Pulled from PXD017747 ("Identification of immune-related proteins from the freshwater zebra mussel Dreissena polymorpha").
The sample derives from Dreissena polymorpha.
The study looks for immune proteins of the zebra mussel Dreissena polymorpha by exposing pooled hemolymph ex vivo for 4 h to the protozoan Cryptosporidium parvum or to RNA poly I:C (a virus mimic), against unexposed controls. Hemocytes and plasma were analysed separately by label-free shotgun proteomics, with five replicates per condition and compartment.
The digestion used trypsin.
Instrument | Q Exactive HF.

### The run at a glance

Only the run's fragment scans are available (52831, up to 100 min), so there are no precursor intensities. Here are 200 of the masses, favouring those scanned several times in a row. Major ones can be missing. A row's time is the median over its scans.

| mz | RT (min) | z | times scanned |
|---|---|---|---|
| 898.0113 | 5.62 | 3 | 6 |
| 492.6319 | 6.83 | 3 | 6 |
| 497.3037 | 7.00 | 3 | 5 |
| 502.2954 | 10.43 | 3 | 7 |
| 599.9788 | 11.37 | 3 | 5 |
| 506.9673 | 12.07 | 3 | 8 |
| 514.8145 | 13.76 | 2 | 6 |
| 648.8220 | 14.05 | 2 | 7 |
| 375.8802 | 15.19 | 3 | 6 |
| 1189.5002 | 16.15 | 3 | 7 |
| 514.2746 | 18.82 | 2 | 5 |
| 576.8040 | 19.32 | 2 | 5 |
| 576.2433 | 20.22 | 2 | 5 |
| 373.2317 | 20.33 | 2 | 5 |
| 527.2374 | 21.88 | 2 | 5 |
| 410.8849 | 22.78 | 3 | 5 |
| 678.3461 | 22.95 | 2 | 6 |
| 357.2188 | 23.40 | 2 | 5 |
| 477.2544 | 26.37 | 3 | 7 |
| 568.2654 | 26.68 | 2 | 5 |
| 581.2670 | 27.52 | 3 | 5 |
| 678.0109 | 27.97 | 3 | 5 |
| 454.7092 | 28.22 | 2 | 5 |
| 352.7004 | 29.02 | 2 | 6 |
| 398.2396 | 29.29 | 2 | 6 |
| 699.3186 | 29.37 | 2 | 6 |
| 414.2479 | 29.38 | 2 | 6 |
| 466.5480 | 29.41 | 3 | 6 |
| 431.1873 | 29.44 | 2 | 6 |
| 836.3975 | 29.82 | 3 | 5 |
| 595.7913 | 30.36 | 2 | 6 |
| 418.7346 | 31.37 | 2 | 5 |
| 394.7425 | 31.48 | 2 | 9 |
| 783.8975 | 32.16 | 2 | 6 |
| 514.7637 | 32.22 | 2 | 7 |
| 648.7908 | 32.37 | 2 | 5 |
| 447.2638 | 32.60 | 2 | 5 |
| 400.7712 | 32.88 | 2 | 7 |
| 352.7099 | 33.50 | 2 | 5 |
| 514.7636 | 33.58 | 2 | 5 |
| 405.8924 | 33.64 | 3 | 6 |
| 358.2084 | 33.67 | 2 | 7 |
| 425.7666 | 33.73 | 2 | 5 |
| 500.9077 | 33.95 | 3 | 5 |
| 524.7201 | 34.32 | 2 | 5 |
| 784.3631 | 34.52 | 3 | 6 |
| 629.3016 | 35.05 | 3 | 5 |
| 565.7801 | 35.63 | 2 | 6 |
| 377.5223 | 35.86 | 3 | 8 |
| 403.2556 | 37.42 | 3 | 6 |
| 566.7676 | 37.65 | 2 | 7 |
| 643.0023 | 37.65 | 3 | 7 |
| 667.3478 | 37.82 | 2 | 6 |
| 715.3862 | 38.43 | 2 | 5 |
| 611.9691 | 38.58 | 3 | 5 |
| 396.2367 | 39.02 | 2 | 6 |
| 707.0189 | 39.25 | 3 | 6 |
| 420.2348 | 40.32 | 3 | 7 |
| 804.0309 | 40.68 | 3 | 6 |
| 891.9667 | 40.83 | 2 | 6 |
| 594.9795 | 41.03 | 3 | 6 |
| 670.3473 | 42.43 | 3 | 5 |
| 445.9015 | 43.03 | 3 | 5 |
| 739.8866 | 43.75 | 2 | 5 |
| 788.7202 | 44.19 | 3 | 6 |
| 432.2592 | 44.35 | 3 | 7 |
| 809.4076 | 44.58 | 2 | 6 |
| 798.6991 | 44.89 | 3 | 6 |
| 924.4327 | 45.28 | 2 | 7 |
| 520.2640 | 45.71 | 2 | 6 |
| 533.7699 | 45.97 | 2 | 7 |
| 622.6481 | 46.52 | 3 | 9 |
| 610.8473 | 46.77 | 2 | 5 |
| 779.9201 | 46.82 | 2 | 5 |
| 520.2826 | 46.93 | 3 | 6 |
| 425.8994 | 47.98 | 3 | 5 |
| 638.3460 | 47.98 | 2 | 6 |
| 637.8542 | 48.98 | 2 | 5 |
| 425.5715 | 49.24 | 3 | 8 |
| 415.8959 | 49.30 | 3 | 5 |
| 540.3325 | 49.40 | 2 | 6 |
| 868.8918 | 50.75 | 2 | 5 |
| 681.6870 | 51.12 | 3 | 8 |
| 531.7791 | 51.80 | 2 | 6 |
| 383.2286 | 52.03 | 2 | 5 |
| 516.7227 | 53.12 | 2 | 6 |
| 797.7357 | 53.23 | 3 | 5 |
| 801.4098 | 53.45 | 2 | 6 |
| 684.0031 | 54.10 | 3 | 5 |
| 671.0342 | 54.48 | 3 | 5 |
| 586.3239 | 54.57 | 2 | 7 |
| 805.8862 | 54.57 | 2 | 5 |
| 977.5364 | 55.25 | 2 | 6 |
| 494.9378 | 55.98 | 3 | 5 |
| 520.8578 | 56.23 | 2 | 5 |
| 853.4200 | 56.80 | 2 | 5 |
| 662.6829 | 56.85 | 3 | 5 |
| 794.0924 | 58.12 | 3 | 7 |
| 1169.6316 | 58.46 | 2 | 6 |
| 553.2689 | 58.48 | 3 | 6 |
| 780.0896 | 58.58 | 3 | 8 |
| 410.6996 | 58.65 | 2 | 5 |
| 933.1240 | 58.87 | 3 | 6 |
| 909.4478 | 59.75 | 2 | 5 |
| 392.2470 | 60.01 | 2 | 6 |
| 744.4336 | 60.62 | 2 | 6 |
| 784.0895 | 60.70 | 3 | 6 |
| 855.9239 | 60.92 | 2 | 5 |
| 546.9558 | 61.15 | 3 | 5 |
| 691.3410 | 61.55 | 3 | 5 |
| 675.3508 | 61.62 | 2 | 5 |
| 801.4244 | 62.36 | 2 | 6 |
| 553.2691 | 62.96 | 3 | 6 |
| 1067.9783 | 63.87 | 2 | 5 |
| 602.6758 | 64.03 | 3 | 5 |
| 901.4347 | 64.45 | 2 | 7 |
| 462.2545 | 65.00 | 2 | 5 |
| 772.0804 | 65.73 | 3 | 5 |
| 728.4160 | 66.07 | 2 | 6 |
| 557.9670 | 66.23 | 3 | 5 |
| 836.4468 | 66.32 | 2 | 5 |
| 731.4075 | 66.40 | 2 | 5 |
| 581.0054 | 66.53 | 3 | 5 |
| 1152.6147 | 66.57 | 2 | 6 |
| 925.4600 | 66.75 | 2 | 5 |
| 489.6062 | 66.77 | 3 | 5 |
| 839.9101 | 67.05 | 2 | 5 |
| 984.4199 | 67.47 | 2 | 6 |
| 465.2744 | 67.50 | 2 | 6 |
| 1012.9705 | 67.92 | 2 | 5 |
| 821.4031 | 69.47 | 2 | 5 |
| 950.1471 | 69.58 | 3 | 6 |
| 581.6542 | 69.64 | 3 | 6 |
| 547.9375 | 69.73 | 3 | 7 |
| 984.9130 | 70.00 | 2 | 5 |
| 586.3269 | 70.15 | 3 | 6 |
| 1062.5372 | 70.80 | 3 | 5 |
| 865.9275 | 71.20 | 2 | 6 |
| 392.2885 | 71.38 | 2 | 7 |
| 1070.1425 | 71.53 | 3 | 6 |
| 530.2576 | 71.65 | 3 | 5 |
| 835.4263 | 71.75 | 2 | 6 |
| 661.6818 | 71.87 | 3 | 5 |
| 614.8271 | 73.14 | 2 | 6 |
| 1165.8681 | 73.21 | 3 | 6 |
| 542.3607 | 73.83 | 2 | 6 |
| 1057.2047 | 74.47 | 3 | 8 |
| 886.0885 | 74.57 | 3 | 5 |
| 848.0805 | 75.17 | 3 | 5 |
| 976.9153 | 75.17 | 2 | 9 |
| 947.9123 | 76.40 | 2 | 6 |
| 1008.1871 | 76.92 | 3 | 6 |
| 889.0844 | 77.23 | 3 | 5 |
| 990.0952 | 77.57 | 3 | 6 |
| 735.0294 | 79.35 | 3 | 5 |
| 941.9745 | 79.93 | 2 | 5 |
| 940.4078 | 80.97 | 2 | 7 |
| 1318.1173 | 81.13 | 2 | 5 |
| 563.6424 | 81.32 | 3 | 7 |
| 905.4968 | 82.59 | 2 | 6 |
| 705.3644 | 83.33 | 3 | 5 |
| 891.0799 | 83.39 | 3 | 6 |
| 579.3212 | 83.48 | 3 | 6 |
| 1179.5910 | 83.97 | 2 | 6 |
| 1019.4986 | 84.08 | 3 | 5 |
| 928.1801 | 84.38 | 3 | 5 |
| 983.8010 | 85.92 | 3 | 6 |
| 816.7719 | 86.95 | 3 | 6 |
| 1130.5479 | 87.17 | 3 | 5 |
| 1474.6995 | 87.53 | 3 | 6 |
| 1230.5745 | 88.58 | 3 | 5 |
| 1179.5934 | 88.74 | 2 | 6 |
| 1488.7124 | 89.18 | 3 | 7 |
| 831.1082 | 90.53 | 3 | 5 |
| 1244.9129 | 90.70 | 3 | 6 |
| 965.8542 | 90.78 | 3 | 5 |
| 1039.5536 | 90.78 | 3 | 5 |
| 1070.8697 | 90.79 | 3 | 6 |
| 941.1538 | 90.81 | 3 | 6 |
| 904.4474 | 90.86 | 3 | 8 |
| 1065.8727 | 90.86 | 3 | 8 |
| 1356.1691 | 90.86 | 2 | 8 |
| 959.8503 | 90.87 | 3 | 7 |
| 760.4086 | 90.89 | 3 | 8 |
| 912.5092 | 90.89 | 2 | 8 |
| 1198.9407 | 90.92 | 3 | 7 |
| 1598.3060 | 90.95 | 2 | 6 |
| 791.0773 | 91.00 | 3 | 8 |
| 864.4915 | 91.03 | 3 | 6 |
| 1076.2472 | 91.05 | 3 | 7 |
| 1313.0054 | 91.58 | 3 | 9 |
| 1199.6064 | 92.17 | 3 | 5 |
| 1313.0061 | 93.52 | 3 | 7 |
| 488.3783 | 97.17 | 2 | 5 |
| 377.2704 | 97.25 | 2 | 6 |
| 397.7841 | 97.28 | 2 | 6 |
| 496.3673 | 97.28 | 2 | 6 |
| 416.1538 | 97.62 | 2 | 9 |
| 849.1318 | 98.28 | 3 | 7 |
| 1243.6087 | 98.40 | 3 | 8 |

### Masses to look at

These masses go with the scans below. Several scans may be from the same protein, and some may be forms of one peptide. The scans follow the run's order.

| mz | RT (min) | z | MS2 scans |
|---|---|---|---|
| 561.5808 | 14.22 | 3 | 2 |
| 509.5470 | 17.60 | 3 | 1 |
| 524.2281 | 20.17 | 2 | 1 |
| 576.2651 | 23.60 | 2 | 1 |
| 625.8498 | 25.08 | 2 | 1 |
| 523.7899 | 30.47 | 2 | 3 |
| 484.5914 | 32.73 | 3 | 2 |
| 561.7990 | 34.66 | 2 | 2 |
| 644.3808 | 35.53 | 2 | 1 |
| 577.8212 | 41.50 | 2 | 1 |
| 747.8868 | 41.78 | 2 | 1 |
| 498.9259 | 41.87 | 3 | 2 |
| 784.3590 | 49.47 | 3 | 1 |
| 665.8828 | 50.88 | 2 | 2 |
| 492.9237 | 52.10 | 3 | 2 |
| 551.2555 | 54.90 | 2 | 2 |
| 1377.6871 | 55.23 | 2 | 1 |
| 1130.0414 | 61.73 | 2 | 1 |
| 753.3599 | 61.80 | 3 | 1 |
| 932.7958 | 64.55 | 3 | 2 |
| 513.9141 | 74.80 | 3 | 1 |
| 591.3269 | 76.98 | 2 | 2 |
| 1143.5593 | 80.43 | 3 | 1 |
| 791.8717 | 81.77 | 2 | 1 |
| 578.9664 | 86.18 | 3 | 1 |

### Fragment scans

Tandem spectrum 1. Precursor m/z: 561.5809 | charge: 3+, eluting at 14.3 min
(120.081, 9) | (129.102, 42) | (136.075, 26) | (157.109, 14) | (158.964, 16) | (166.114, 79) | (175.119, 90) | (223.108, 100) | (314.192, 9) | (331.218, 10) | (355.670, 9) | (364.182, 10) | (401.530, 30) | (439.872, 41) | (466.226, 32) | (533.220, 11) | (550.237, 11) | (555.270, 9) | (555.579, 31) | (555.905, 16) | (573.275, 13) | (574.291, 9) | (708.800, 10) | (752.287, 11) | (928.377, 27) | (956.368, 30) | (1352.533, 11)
Identified fragments: {"F immonium": 120.081, "Y immonium": 136.075, "y1-H2O+": 157.109, "y2++": 166.114, "y1+": 175.119, "a2+": 223.108, "y2-NH3+": 314.192, "y2+": 331.218, "y6-NH3++": 355.670, "y6++": 364.182, "y11+++": 439.872, "y8++": 466.226, "p-H2O+++": 555.579, "p-NH3+++": 555.905, "y5-NH3+": 573.275, "b6+": 752.287, "a8+": 928.377, "b8+": 956.368, "b12+": 1352.533}
Sequences that fit:
* SYDDRDGFHGSDRR (prob. 0.90)
From: Uncharacterized protein (DPMN_181086, A0A9D4DD59)

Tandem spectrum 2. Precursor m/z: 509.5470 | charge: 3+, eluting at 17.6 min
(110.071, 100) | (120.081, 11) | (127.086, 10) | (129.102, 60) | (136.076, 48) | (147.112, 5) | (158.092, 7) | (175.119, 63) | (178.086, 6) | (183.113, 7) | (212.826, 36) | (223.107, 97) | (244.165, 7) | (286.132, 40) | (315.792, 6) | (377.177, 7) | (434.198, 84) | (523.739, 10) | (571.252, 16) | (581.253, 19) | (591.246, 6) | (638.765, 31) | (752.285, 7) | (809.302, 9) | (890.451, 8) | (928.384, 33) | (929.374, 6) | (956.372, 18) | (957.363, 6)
Against scan 1, this peptide measures about 156.10 Da lighter. Recurring here: scan 1's b6+, b8+ and y1+. Moved by the same mass, divided by the ion's charge: that scan's y6++ to 286.132 (y5++ here).
Identified fragments: {"H immonium": 110.071, "F immonium": 120.081, "Y immonium": 136.076, "y1-NH3+": 158.092, "y1+": 175.119, "a2+": 223.107, "y5++": 286.132, "y3+": 377.177, "y4+": 434.198, "y9++": 523.739, "y5+": 571.252, "y10++": 581.253, "y11++": 638.765, "b6+": 752.285, "b7+": 809.302, "b8+": 956.372}
Sequences that fit:
* SYDDRDGFHGSDR (prob. 0.99)
From: Uncharacterized protein (DPMN_181086, A0A9D4DD59)

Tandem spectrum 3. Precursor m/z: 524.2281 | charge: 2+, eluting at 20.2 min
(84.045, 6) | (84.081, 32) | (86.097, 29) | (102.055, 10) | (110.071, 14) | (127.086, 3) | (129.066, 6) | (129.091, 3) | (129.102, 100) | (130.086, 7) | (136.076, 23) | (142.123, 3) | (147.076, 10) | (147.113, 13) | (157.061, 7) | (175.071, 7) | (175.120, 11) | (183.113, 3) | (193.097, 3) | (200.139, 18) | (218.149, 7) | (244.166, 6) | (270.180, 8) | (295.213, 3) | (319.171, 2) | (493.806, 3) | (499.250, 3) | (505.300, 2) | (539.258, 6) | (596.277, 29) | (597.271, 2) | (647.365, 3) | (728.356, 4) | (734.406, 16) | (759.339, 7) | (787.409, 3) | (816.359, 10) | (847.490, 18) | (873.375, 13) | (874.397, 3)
Identified fragments: {"Y immonium": 136.076, "a2+": 147.076, "b2-H2O+": 157.061, "b2+": 175.071, "y1+": 175.120, "y3+": 319.171, "y5+": 539.258, "y6+": 596.277, "y7+": 759.339, "y8+": 816.359, "y9+": 873.375}
Sequences that fit:
* SSGGYGGYSGR (prob. 0.99)
From: Uncharacterized protein (DPMN_181086, A0A9D4DD59)

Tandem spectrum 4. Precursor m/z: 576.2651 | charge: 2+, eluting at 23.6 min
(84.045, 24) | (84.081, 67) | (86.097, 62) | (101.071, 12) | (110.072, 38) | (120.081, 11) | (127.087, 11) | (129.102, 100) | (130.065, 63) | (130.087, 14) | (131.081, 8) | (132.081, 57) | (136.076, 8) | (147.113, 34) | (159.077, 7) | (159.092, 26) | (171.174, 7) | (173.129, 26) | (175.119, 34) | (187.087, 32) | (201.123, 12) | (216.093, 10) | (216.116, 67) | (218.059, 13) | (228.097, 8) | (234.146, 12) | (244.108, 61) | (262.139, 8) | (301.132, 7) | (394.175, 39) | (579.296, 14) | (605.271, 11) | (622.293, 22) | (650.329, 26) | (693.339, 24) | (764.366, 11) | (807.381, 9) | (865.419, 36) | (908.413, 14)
Identified fragments: {"K-NH3 immonium": 84.081, "y1-H2O+": 129.102, "y1-NH3+": 130.087, "y1+": 147.113, "W immonium": 159.092, "a2+": 216.116, "y2+": 234.146, "b2+": 244.108, "y3+": 394.175, "y5-NH3+": 605.271, "y5+": 622.293, "y6+": 693.339, "y7+": 807.381, "y8+": 908.413}
Sequences that fit:
* GWTNAGK(+43.01)C(+57.02)SK (prob. 0.85)
From: Uncharacterized protein (DPMN_181099, A0A9D4DCV8)

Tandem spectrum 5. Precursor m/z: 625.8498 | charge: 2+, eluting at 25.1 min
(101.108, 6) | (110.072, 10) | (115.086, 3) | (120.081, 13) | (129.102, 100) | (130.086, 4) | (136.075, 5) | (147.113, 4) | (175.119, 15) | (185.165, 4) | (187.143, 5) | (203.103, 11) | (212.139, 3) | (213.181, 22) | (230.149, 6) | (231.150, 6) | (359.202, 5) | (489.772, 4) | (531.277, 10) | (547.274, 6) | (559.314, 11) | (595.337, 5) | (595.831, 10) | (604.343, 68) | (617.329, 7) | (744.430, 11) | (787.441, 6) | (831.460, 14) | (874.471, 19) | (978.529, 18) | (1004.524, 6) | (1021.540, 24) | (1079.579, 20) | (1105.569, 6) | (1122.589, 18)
Identified fragments: {"a1+": 101.108, "F immonium": 120.081, "y2+": 203.103, "b2-H2O+": 212.139, "b2+": 230.149, "y3+": 359.202, "y5+": 559.314, "p-NH3++": 617.329, "y7+": 787.441, "y8+": 874.471, "y9+": 1021.540, "y10-NH3+": 1105.569, "y10+": 1122.589}
Sequences that fit:
* KTFSGK(+43.01)SIRPS (prob. 0.85)
From: Arp2/3 complex 34 kDa subunit (DPMN_062582, A0A9D4C9Z3)

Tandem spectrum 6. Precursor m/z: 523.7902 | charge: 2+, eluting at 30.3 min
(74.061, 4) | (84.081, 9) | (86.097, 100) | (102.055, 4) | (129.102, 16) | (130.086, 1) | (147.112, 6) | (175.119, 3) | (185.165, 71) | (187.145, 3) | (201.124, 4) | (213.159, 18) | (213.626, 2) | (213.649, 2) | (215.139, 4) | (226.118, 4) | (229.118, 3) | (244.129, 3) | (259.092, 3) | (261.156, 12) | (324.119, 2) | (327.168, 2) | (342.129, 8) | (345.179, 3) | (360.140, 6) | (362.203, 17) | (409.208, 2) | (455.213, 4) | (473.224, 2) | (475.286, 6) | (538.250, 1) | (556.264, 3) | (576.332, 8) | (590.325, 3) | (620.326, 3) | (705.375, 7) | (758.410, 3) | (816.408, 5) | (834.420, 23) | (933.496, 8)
Identified fragments: {"T immonium": 74.061, "K-NH3 immonium": 84.081, "L/I immonium": 86.097, "E immonium": 102.055, "y1-H2O+": 129.102, "y1-NH3+": 130.086, "y1+": 147.112, "a2+": 185.165, "internal-TL-CO": 187.145, "internal-VE-CO": 201.124, "b2+": 213.159, "internal-TL": 215.139, "internal-VE": 229.118, "y2-NH3+": 244.129, "internal-EE": 259.092, "y2+": 261.156, "internal-EET-H2O": 342.129, "y3-NH3+": 345.179, "internal-EET": 360.140, "y3+": 362.203, "internal-EETL": 473.224, "y4+": 475.286, "y5+": 576.332, "y6+": 705.375, "y7-H2O+": 816.408, "y7+": 834.420, "y8+": 933.496}
Sequences that fit:
* IVEETLTNK (prob. 0.99)
From: Arp2/3 complex 34 kDa subunit (DPMN_062582, A0A9D4C9Z3)

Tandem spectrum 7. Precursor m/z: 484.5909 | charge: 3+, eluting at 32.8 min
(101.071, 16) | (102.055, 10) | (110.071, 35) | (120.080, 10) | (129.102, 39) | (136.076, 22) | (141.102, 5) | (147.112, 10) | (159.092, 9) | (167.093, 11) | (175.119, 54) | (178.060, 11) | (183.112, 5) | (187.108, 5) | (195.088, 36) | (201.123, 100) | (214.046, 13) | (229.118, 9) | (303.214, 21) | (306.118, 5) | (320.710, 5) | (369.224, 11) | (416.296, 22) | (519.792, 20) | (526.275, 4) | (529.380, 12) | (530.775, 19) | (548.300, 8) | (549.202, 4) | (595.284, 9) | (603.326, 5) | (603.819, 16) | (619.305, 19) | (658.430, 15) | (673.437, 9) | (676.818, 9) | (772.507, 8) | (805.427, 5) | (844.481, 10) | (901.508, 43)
Identified fragments: {"Q immonium": 101.071, "E immonium": 102.055, "H immonium": 110.071, "internal-GH-CO": 167.093, "y1+": 175.119, "internal-GH": 195.088, "a2+": 201.123, "b2+": 229.118, "y2+": 303.214, "y5-H2O++": 320.710, "y3+": 416.296, "y9++": 519.792, "y4+": 529.380, "y10++": 548.300, "y11-H2O++": 603.326, "y11-NH3++": 603.819, "y5+": 658.430, "y7+": 844.481, "y8+": 901.508}
Sequences that fit:
* DLQGHGADELIKR (prob. 0.99)
From: Arp2/3 complex 34 kDa subunit (DPMN_062582, A0A9D4C9Z3)

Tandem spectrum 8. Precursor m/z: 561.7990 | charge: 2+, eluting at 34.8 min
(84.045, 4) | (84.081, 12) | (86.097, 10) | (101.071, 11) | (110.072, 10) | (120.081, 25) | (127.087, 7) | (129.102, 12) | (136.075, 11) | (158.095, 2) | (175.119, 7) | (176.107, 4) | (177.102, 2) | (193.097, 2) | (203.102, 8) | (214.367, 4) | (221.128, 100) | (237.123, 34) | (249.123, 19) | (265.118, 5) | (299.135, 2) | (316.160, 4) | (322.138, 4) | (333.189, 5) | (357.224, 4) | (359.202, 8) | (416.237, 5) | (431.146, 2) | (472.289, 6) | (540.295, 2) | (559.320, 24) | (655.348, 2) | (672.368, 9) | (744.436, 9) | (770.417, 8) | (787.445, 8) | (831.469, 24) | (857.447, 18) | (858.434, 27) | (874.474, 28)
Compared with scan 5, this peptide measures about 128.10 Da lighter. Recurring here: scan 5's y2+, y3+, y5+, y7+ and y8+.
Identified fragments: {"L/I immonium": 86.097, "F immonium": 120.081, "y2+": 203.102, "a2+": 221.128, "b2+": 249.123, "internal-SGK(+43.01)": 316.160, "internal-SIR": 357.224, "y3+": 359.202, "y4+": 472.289, "y5+": 559.320, "y7-NH3+": 770.417, "y7+": 787.445, "y8-NH3+": 857.447, "y8+": 874.474}
Sequences that fit:
* TFSGK(+43.01)SIRPS (prob. 0.90)
From: Arp2/3 complex 34 kDa subunit (DPMN_062582, A0A9D4C9Z3)

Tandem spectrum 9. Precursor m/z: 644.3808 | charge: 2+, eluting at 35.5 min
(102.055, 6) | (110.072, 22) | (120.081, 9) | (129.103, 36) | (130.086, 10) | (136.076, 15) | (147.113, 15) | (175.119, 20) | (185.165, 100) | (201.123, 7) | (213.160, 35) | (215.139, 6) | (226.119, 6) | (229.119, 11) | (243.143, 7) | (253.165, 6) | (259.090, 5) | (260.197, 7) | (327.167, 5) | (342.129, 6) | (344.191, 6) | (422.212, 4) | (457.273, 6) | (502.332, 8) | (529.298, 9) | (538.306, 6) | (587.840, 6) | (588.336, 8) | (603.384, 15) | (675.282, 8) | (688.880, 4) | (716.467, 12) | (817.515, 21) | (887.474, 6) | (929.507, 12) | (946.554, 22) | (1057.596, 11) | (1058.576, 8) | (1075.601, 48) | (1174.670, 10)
Against scan 6, the neutral mass is about 241.18 Da heavier. Recurring here: that scan's b2+ and y1+. Shifted by that mass: that scan's y2+ to 502.332 (y4+ here), y3+ to 603.384 (y5+ here), y4+ to 716.467 (y6+ here), y5+ to 817.515 (y7+ here), y6+ to 946.554 (y8+ here).
Identified fragments: {"E immonium": 102.055, "y1-H2O+": 129.103, "y1-NH3+": 130.086, "y1+": 147.113, "a2+": 185.165, "internal-VE-CO": 201.123, "b2+": 213.160, "internal-TL": 215.139, "internal-VE": 229.119, "internal-NK": 243.143, "internal-EE": 259.090, "y2+": 260.197, "internal-TNK": 344.191, "y4+": 502.332, "y9-H2O++": 529.298, "y9++": 538.306, "y10++": 587.840, "y5+": 603.384, "y6+": 716.467, "y7+": 817.515, "y8+": 946.554, "y9-H2O+": 1057.596, "y9-NH3+": 1058.576, "y9+": 1075.601, "y10+": 1174.670}
Sequences that fit:
* IVEETLTNKIK (prob. 0.99)
From: Arp2/3 complex 34 kDa subunit (DPMN_062582, A0A9D4C9Z3)

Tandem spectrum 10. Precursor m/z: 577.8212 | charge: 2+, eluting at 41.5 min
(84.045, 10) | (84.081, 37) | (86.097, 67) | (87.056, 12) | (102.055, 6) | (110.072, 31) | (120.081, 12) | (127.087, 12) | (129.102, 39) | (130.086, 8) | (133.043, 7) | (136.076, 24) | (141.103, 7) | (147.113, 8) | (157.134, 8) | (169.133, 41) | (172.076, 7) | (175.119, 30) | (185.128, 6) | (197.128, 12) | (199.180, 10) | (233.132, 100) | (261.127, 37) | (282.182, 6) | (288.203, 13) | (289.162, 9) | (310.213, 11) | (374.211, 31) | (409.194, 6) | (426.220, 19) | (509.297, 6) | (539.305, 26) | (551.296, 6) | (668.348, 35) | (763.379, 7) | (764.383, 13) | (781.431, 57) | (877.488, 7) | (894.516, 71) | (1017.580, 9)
Identified fragments: {"E-H2O immonium": 84.045, "L/I immonium": 86.097, "N immonium": 87.056, "E immonium": 102.055, "H immonium": 110.072, "y1+": 175.119, "b2-CH4SO+": 197.128, "a2+": 233.132, "b2+": 261.127, "y2+": 289.162, "b3-CH4SO+": 310.213, "b3+": 374.211, "y3-NH3+": 409.194, "y3+": 426.220, "y4+": 539.305, "y5+": 668.348, "y6+": 781.431, "y7-NH3+": 877.488, "y7+": 894.516}
Sequences that fit:
* M(+15.99)ILLEIHNR (prob. 0.99)
From: Arp2/3 complex 34 kDa subunit (DPMN_062582, A0A9D4C9Z3)

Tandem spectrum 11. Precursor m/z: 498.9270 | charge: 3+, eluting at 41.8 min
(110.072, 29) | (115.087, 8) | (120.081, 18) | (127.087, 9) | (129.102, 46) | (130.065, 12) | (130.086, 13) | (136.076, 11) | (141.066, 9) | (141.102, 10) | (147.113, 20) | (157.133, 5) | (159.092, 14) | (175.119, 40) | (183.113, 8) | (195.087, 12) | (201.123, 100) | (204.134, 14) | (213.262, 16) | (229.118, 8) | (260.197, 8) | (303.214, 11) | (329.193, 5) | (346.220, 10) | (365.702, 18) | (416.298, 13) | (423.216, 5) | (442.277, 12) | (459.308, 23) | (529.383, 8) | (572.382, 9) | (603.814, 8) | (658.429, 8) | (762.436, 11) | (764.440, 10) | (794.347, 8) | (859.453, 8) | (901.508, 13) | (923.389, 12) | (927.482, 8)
Compared with scan 7, the neutral mass is about 43.01 Da heavier. Recurring here: that scan's b2+ and y1+. Shifted by that mass: that scan's y2+ to 346.220, y3+ to 459.308, y4+ to 572.382.
Identified fragments: {"H immonium": 110.072, "y1+": 175.119, "internal-GH": 195.087, "a2+": 201.123, "b2+": 229.118, "y2-NH3+": 329.193, "y2+": 346.220, "y3-NH3+": 442.277, "y3+": 459.308, "y4+": 572.382, "b8+": 794.347, "b9+": 923.389, "y8-NH3+": 927.482}
Sequences that fit:
* DLQGHGADELIK(+43.01)R (prob. 0.90)
From: Arp2/3 complex 34 kDa subunit (DPMN_062582, A0A9D4C9Z3)

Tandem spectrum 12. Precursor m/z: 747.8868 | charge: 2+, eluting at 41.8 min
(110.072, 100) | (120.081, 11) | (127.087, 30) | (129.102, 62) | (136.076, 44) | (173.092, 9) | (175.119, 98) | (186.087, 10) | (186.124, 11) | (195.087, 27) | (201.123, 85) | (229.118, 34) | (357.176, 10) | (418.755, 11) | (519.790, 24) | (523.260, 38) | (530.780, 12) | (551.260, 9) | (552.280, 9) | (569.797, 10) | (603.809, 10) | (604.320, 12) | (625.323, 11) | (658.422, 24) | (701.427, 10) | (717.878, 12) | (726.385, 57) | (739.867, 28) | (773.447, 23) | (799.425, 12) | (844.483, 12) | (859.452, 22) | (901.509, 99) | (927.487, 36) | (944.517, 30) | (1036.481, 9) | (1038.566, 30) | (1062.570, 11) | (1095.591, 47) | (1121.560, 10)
Identified fragments: -
Sequences that fit: unknown

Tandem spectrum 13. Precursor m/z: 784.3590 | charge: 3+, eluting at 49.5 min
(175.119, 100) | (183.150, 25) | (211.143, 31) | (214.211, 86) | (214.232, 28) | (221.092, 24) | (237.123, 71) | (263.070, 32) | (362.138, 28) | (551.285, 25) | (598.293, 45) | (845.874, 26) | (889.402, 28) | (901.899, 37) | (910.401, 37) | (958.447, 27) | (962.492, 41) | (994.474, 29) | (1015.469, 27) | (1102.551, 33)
Identified fragments: -
Sequences that fit: not identified

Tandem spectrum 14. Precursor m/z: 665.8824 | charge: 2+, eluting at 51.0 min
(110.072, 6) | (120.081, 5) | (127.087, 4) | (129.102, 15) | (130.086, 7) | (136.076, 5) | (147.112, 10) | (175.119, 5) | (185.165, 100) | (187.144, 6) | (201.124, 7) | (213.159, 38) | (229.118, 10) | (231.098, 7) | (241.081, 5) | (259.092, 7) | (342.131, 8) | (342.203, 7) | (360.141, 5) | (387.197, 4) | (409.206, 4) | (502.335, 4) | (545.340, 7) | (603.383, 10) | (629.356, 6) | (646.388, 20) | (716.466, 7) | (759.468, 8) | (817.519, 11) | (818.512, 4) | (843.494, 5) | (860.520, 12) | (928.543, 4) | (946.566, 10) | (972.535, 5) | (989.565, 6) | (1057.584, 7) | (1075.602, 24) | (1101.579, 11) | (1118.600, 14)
Against scan 9, the neutral mass is about 43.00 Da heavier. The peaks in common include that scan's b2+ and y1+. Moved by the same mass: scan 9's y4+ to 545.340, y5+ to 646.388, y6+ to 759.468, y7+ to 860.520, y8+ to 989.565.
Identified fragments: {"y1-H2O+": 129.102, "y1-NH3+": 130.086, "y1+": 147.112, "a2+": 185.165, "internal-VE-CO": 201.124, "b2+": 213.159, "internal-VE": 229.118, "internal-ET": 231.098, "internal-EE-H2O": 241.081, "internal-EE": 259.092, "internal-EET-H2O": 342.131, "b3+": 342.203, "internal-EET": 360.141, "internal-TNK(+43.01)": 387.197, "y4+": 545.340, "y5-NH3+": 629.356, "y5+": 646.388, "y6+": 759.468, "y7-NH3+": 843.494, "y7+": 860.520, "y8-NH3+": 972.535, "y8+": 989.565, "y9-NH3+": 1101.579, "y9+": 1118.600}
Sequences that fit:
* IVEETLTNK(+43.01)IK (prob. 0.85)
From: Arp2/3 complex 34 kDa subunit (DPMN_062582, A0A9D4C9Z3)

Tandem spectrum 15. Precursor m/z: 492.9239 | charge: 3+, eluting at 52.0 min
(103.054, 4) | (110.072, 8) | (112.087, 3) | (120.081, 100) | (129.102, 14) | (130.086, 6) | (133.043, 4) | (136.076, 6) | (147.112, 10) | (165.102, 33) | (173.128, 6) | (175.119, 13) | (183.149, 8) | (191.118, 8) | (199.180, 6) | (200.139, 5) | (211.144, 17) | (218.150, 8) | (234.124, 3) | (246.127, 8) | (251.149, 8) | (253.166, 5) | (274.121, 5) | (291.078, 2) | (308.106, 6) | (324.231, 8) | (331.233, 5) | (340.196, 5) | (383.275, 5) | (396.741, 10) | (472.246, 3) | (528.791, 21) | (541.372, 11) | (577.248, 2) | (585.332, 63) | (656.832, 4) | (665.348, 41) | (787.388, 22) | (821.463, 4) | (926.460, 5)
Identified fragments: {"R-NH3 immonium": 112.087, "F immonium": 120.081, "C(cam) immonium": 133.043, "y1+": 175.119, "internal-PL-CO": 183.149, "internal-PL": 211.144, "internal-C(+57.02)L-CO": 246.127, "internal-C(+57.02)L": 274.121, "b2+": 308.106, "internal-LIR": 383.275, "y7++": 472.246, "y8++": 528.791, "y4+": 577.248, "y9++": 585.332, "y10-NH3++": 656.832, "y10++": 665.348, "y6+": 787.388, "y7-NH3+": 926.460}
Sequences that fit:
* FC(+57.02)LIRPLC(+57.02)QNR (prob. 0.99)
From: Uncharacterized protein (DPMN_181099, A0A9D4DCV8)

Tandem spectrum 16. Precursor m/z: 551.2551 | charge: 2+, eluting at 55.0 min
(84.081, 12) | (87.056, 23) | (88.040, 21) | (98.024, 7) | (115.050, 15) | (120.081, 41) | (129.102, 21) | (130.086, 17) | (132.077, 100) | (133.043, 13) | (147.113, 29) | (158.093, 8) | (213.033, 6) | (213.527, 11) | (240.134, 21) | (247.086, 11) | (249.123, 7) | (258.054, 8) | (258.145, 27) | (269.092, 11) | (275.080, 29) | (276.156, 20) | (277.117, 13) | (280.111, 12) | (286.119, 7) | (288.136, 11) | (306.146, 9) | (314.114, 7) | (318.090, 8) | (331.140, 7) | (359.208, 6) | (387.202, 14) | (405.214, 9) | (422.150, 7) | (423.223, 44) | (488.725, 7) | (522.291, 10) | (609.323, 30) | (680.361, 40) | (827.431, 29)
Identified fragments: {"K-NH3 immonium": 84.081, "a1+": 87.056, "F immonium": 120.081, "y1-H2O+": 129.102, "y1-NH3+": 130.086, "C(cam) immonium": 133.043, "y1+": 147.113, "a2+": 247.086, "internal-FE-CO": 249.123, "b2-NH3+": 258.054, "y2-H2O+": 258.145, "b2+": 275.080, "y2+": 276.156, "internal-FE": 277.117, "internal-FAS-H2O": 288.136, "internal-FAS": 306.146, "y3-H2O+": 405.214, "b3+": 422.150, "y3+": 423.223, "y4+": 522.291, "y5+": 609.323, "y6+": 680.361, "y7+": 827.431}
Sequences that fit:
* NC(+57.02)FASVFEK (prob. 0.99)
From: Arp2/3 complex 34 kDa subunit (DPMN_062582, A0A9D4C9Z3)

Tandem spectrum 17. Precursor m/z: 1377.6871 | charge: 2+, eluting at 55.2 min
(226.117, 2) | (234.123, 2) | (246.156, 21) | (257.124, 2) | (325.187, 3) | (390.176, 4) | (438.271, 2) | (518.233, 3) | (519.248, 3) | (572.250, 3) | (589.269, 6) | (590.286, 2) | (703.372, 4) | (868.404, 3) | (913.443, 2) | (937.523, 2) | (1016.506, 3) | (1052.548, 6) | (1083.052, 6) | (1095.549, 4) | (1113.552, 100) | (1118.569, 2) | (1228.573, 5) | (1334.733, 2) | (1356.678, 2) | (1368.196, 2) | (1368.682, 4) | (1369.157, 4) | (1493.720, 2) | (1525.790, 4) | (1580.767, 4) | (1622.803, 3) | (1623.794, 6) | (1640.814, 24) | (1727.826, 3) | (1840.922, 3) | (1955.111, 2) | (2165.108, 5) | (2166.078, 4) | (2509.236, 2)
Identified fragments: {"internal-PQ": 226.117, "a2+": 234.123, "y2+": 246.156, "internal-QQ": 257.124, "internal-PQV": 325.187, "b3+": 390.176, "internal-PQVL": 438.271, "b4+": 518.233, "y5+": 519.248, "b5-NH3+": 572.250, "b5+": 589.269, "y6+": 590.286, "y7+": 703.372, "b8+": 913.443, "y10+": 1016.506, "y20++": 1083.052, "y11-H2O+": 1095.549, "y11+": 1113.552, "y21++": 1118.569, "y12+": 1228.573, "y13+": 1356.678, "p-H2O++": 1368.196, "p-NH3++": 1368.682, "y14+": 1493.720, "b13+": 1525.790, "y15+": 1580.767, "b14-H2O+": 1622.803, "b14-NH3+": 1623.794, "b14+": 1640.814, "y16+": 1727.826, "y17+": 1840.922, "y20+": 2165.108}
Sequences that fit:
* NFQQAPQVLFSHKDPPSELAGTDAR via the M+1 peak (prob. 0.99)
From: Arp2/3 complex 34 kDa subunit (DPMN_062582, A0A9D4C9Z3)

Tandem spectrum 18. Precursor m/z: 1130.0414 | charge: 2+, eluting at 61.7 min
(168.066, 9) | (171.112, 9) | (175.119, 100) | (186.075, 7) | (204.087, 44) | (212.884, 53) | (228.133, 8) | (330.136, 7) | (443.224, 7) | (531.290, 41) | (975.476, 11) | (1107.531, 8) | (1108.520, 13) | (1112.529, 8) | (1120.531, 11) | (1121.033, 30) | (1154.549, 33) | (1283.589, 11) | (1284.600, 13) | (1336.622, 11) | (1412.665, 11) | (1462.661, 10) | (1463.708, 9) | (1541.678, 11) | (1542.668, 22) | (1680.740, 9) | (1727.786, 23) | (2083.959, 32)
Identified fragments: {"b2+": 171.112, "y1+": 175.119, "internal-VQ": 228.133, "y3-NH3+": 330.136, "y4-NH3+": 443.224, "y5+": 531.290, "b8+": 975.476, "p-H2O++": 1120.531, "p-NH3++": 1121.033, "y10+": 1154.549, "y11+": 1283.589, "y11+ 13C": 1284.600, "b11+": 1336.622, "y13+": 1541.678, "y14-NH3+": 1680.740, "b14+": 1727.786, "b18+": 2083.959}
Sequences that fit:
* AVVQYREEETMYVEALGDR via the M+1 peak (prob. 0.90)
From: Arp2/3 complex 34 kDa subunit (DPMN_062582, A0A9D4C9Z3)

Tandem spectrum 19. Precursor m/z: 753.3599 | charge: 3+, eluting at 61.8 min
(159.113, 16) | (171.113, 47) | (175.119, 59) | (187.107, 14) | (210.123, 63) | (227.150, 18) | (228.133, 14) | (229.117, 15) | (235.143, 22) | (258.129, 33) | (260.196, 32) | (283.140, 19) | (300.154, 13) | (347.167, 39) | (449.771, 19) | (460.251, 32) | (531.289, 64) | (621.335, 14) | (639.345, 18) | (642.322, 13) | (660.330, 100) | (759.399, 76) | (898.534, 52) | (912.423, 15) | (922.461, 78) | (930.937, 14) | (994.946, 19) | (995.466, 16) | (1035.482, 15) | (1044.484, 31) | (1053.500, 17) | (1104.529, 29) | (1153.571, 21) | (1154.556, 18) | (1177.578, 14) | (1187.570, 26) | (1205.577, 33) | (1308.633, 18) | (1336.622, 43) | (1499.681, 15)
Identified fragments: {"b2+": 171.113, "y1+": 175.119, "internal-VQ": 228.133, "internal-VE": 229.117, "internal-VEA": 300.154, "y3+": 347.167, "y4+": 460.251, "y5+": 531.289, "y6-H2O+": 642.322, "y6+": 660.330, "y7+": 759.399, "y8+": 922.461, "y16++": 994.946, "y9-H2O+": 1035.482, "y17++": 1044.484, "y9+": 1053.500, "b9+": 1104.529, "y10+": 1154.556, "a10+": 1177.578, "b10-H2O+": 1187.570, "b10+": 1205.577, "b11+": 1336.622, "b12+": 1499.681}
Sequences that fit:
* AVVQYREEETMYVEALGDR (prob. 0.90)
From: Arp2/3 complex 34 kDa subunit (DPMN_062582, A0A9D4C9Z3)

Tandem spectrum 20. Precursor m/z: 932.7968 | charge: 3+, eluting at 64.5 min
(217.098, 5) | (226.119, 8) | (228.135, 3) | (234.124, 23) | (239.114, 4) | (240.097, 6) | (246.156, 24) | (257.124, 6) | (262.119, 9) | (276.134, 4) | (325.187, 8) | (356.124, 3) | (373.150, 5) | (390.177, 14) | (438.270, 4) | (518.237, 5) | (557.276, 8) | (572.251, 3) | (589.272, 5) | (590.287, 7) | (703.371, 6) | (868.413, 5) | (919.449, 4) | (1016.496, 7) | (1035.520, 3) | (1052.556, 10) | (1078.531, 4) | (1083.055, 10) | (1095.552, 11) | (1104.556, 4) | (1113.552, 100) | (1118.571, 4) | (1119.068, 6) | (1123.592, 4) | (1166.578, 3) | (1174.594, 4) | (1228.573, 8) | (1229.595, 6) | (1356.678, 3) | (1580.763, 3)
Identified fragments: -
Sequences that fit: no confident match

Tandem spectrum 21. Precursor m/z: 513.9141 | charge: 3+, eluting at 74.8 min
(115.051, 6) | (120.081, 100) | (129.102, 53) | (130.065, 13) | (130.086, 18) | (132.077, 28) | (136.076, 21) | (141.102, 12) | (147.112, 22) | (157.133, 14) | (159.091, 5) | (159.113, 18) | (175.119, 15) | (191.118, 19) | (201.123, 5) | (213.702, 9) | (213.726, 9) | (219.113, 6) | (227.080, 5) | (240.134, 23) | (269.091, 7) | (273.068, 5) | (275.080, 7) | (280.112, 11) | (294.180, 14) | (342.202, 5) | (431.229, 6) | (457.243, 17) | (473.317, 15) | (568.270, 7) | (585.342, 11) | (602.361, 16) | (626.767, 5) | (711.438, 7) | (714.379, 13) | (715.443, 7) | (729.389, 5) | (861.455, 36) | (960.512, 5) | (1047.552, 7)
Compared with scan 16, this peptide measures about 438.22 Da heavier. Recurring here: that scan's b2+ and y1+. Moved by the same mass: scan 16's y2+ to 714.379 (y5+ here), y3+ to 861.455 (y6+ here), y4+ to 960.512 (y7+ here), y5+ to 1047.552 (y8+ here).
Identified fragments: {"F immonium": 120.081, "y1-H2O+": 129.102, "y1-NH3+": 130.086, "Y immonium": 136.076, "y1+": 147.112, "internal-FA-CO": 191.118, "internal-FA": 219.113, "b2+": 275.080, "y2+": 294.180, "y6++": 431.229, "y3+": 457.243, "internal-FEKY": 568.270, "y4+": 585.342, "y5+": 714.379, "y6+": 861.455, "y7+": 960.512, "y8+": 1047.552}
Sequences that fit:
* NC(+57.02)FASVFEKYFK (prob. 0.99)
From: Arp2/3 complex 34 kDa subunit (DPMN_062582, A0A9D4C9Z3)

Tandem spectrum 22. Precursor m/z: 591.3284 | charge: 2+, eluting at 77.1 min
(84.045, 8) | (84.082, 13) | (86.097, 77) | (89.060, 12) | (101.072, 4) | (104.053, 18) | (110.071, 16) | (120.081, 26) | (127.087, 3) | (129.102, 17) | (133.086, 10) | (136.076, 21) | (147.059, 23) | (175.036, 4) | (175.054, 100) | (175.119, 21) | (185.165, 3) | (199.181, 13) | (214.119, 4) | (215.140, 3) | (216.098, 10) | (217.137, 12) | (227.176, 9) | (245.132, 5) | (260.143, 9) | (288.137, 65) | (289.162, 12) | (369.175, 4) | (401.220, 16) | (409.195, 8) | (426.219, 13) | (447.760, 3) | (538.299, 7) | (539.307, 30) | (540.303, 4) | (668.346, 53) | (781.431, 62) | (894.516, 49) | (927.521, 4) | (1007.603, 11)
Against scan 10, this peptide measures about 27.01 Da heavier. Shared peaks include that scan's y1+, y2+, y3+, y4+, y5+, y6+ and y7+. Moved by the same mass: scan 10's b2+ to 288.137, b3+ to 401.220.
Identified fragments: {"E-H2O immonium": 84.045, "L/I immonium": 86.097, "M immonium": 104.053, "H immonium": 110.071, "a1+": 147.059, "b1+": 175.054, "y1+": 175.119, "internal-IL-CO": 199.181, "internal-IL": 227.176, "a2+": 260.143, "b2+": 288.137, "y2+": 289.162, "b3+": 401.220, "y3-NH3+": 409.195, "y3+": 426.219, "y7++": 447.760, "y4+": 539.307, "y5+": 668.346, "y6+": 781.431, "y7+": 894.516, "y8+": 1007.603}
Sequences that fit:
* (+43.01)-MILLEIHNR (prob. 0.85)
From: Arp2/3 complex 34 kDa subunit (DPMN_062582, A0A9D4C9Z3)

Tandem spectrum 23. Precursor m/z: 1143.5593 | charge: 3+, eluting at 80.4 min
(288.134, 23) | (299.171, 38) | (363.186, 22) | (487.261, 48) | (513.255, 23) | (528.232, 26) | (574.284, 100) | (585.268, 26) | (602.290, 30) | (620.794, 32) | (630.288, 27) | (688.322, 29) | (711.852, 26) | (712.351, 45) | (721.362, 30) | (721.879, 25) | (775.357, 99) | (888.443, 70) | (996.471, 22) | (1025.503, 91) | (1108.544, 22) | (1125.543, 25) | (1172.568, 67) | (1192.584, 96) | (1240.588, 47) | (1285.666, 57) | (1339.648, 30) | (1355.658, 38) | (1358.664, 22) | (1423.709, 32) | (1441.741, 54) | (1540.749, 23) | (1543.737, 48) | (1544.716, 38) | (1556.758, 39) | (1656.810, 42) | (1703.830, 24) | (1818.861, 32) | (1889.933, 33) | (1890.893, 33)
Identified fragments: {"b3+": 299.171, "y3+": 363.186, "y9++": 513.255, "internal-PDTVD": 528.232, "y5+": 574.284, "b6+": 585.268, "b12++": 620.794, "y6+": 688.322, "b14-H2O++": 711.852, "b14-NH3++": 712.351, "y13++": 721.362, "y7+": 775.357, "y8+": 888.443, "y9+": 1025.503, "b11-NH3+": 1108.544, "b11+": 1125.543, "y10+": 1172.568, "b12+": 1240.588, "y11+": 1285.666, "b13+": 1339.648, "y25++": 1358.664, "y13-H2O+": 1423.709, "y13+": 1441.741, "y14+": 1556.758, "y15+": 1703.830, "y16+": 1818.861, "y17+": 1889.933}
Sequences that fit:
* NALDGNKPDTVDVTVADFDGVLFHISNPNSEK (prob. 0.99)
From: Arp2/3 complex 34 kDa subunit (DPMN_062582, A0A9D4C9Z3)

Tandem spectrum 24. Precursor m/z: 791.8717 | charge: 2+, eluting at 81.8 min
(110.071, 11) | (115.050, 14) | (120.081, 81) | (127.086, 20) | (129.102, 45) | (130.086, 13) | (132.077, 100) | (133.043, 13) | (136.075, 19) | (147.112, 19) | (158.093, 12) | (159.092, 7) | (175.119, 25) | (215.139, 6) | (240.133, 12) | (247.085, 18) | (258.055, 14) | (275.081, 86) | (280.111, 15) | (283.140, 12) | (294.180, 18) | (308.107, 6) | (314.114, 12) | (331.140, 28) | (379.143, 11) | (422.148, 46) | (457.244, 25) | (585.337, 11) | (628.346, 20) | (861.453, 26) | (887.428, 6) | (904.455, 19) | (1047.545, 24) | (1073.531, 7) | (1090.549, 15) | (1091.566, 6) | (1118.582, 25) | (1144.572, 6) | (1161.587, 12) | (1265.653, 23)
Against scan 21, the neutral mass is about 43.01 Da heavier. Recurring here: that scan's b2+, y1+, y2+ and y3+. Moved by the same mass: that scan's y4+ to 628.346, y6+ to 904.455, y8+ to 1090.549.
Identified fragments: {"F immonium": 120.081, "y1-H2O+": 129.102, "y1-NH3+": 130.086, "C(cam) immonium": 133.043, "Y immonium": 136.075, "y1+": 147.112, "a2+": 247.085, "b2-NH3+": 258.055, "b2+": 275.081, "internal-C(+57.02)F-CO": 280.111, "y2+": 294.180, "internal-C(+57.02)F": 308.107, "internal-C(+57.02)FA": 379.143, "b3+": 422.148, "y3+": 457.244, "y4+": 628.346, "y6-NH3+": 887.428, "y6+": 904.455, "y8-NH3+": 1073.531, "y8+": 1090.549, "y9-NH3+": 1144.572, "y9+": 1161.587}
Sequences that fit:
* NC(+57.02)FASVFEK(+43.01)YFK (prob. 0.75)
From: Arp2/3 complex 34 kDa subunit (DPMN_062582, A0A9D4C9Z3), if the peptide is right

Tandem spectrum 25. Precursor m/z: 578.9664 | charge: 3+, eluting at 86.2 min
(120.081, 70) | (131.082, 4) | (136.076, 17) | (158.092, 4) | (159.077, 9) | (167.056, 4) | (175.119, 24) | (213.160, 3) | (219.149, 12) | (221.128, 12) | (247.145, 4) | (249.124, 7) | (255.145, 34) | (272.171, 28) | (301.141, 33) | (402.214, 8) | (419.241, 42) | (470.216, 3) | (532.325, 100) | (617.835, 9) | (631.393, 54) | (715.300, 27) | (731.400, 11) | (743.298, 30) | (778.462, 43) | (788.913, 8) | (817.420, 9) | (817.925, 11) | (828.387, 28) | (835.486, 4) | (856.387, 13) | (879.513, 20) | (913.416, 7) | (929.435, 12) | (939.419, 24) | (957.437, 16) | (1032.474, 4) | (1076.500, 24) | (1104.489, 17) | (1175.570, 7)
Identified fragments: -
Sequences that fit: no reliable match

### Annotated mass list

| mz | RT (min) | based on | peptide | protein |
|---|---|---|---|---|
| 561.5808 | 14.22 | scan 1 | SYDDRDGFHGSDRR | Uncharacterized protein (A0A9D4DD59) |
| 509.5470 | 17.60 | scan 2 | SYDDRDGFHGSDR | Uncharacterized protein (A0A9D4DD59) |
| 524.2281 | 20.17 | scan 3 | SSGGYGGYSGR | Uncharacterized protein (A0A9D4DD59) |
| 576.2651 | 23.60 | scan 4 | GWTNAGK(+43.01)C(+57.02)SK | Uncharacterized protein (A0A9D4DCV8) |
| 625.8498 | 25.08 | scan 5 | KTFSGK(+43.01)SIRPS | Arp2/3 complex 34 kDa subunit (A0A9D4C9Z3) |
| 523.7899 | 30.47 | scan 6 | IVEETLTNK | Arp2/3 complex 34 kDa subunit (A0A9D4C9Z3) |
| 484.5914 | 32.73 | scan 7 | DLQGHGADELIKR | Arp2/3 complex 34 kDa subunit (A0A9D4C9Z3) |
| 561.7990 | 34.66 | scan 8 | TFSGK(+43.01)SIRPS | Arp2/3 complex 34 kDa subunit (A0A9D4C9Z3) |
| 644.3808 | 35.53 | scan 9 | IVEETLTNKIK | Arp2/3 complex 34 kDa subunit (A0A9D4C9Z3) |
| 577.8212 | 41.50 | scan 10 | M(+15.99)ILLEIHNR | Arp2/3 complex 34 kDa subunit (A0A9D4C9Z3) |
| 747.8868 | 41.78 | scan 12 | unknown | - |
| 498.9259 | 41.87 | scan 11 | DLQGHGADELIK(+43.01)R | Arp2/3 complex 34 kDa subunit (A0A9D4C9Z3) |
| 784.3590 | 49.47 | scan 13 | unknown | - |
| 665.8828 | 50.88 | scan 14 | IVEETLTNK(+43.01)IK | Arp2/3 complex 34 kDa subunit (A0A9D4C9Z3) |
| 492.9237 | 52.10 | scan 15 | FC(+57.02)LIRPLC(+57.02)QNR | Uncharacterized protein (A0A9D4DCV8) |
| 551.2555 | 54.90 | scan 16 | NC(+57.02)FASVFEK | Arp2/3 complex 34 kDa subunit (A0A9D4C9Z3) |
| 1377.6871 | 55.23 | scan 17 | NFQQAPQVLFSHKDPPSELAGTDAR via the M+1 peak | Arp2/3 complex 34 kDa subunit (A0A9D4C9Z3) |
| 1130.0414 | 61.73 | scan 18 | AVVQYREEETMYVEALGDR via the M+1 peak | Arp2/3 complex 34 kDa subunit (A0A9D4C9Z3) |
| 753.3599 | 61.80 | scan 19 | AVVQYREEETMYVEALGDR | Arp2/3 complex 34 kDa subunit (A0A9D4C9Z3) |
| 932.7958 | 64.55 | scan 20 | unknown | - |
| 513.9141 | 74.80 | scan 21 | NC(+57.02)FASVFEKYFK | Arp2/3 complex 34 kDa subunit (A0A9D4C9Z3) |
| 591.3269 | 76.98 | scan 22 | (+43.01)-MILLEIHNR | Arp2/3 complex 34 kDa subunit (A0A9D4C9Z3) |
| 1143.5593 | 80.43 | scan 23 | NALDGNKPDTVDVTVADFDGVLFHISNPNSEK | Arp2/3 complex 34 kDa subunit (A0A9D4C9Z3) |
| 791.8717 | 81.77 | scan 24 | NC(+57.02)FASVFEK(+43.01)YFK (uncertain) | Arp2/3 complex 34 kDa subunit (A0A9D4C9Z3), if the peptide is right |
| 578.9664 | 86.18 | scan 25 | unknown | - |

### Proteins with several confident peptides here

- Scans 1, 2 and 3: 3 peptides of Uncharacterized protein (DPMN_181086, A0A9D4DD59). These scans cover residues 30-54 of its 141 residues.
- Scans 4 and 15: 2 peptides of Uncharacterized protein (DPMN_181099, A0A9D4DCV8). These scans cover residues 84-104 of its 111 residues.
- Scans 5, 6, 7, 8, 9, 10, 11, 14, 16, 17, 18, 19, 21, 22 and 23: 11 peptides of Arp2/3 complex 34 kDa subunit (DPMN_062582, A0A9D4C9Z3). These scans cover residues 1-52, 66-78, 119-130, 151-169, 200-224 and 298-308 of its 308 residues. Scan 24 may belong here too.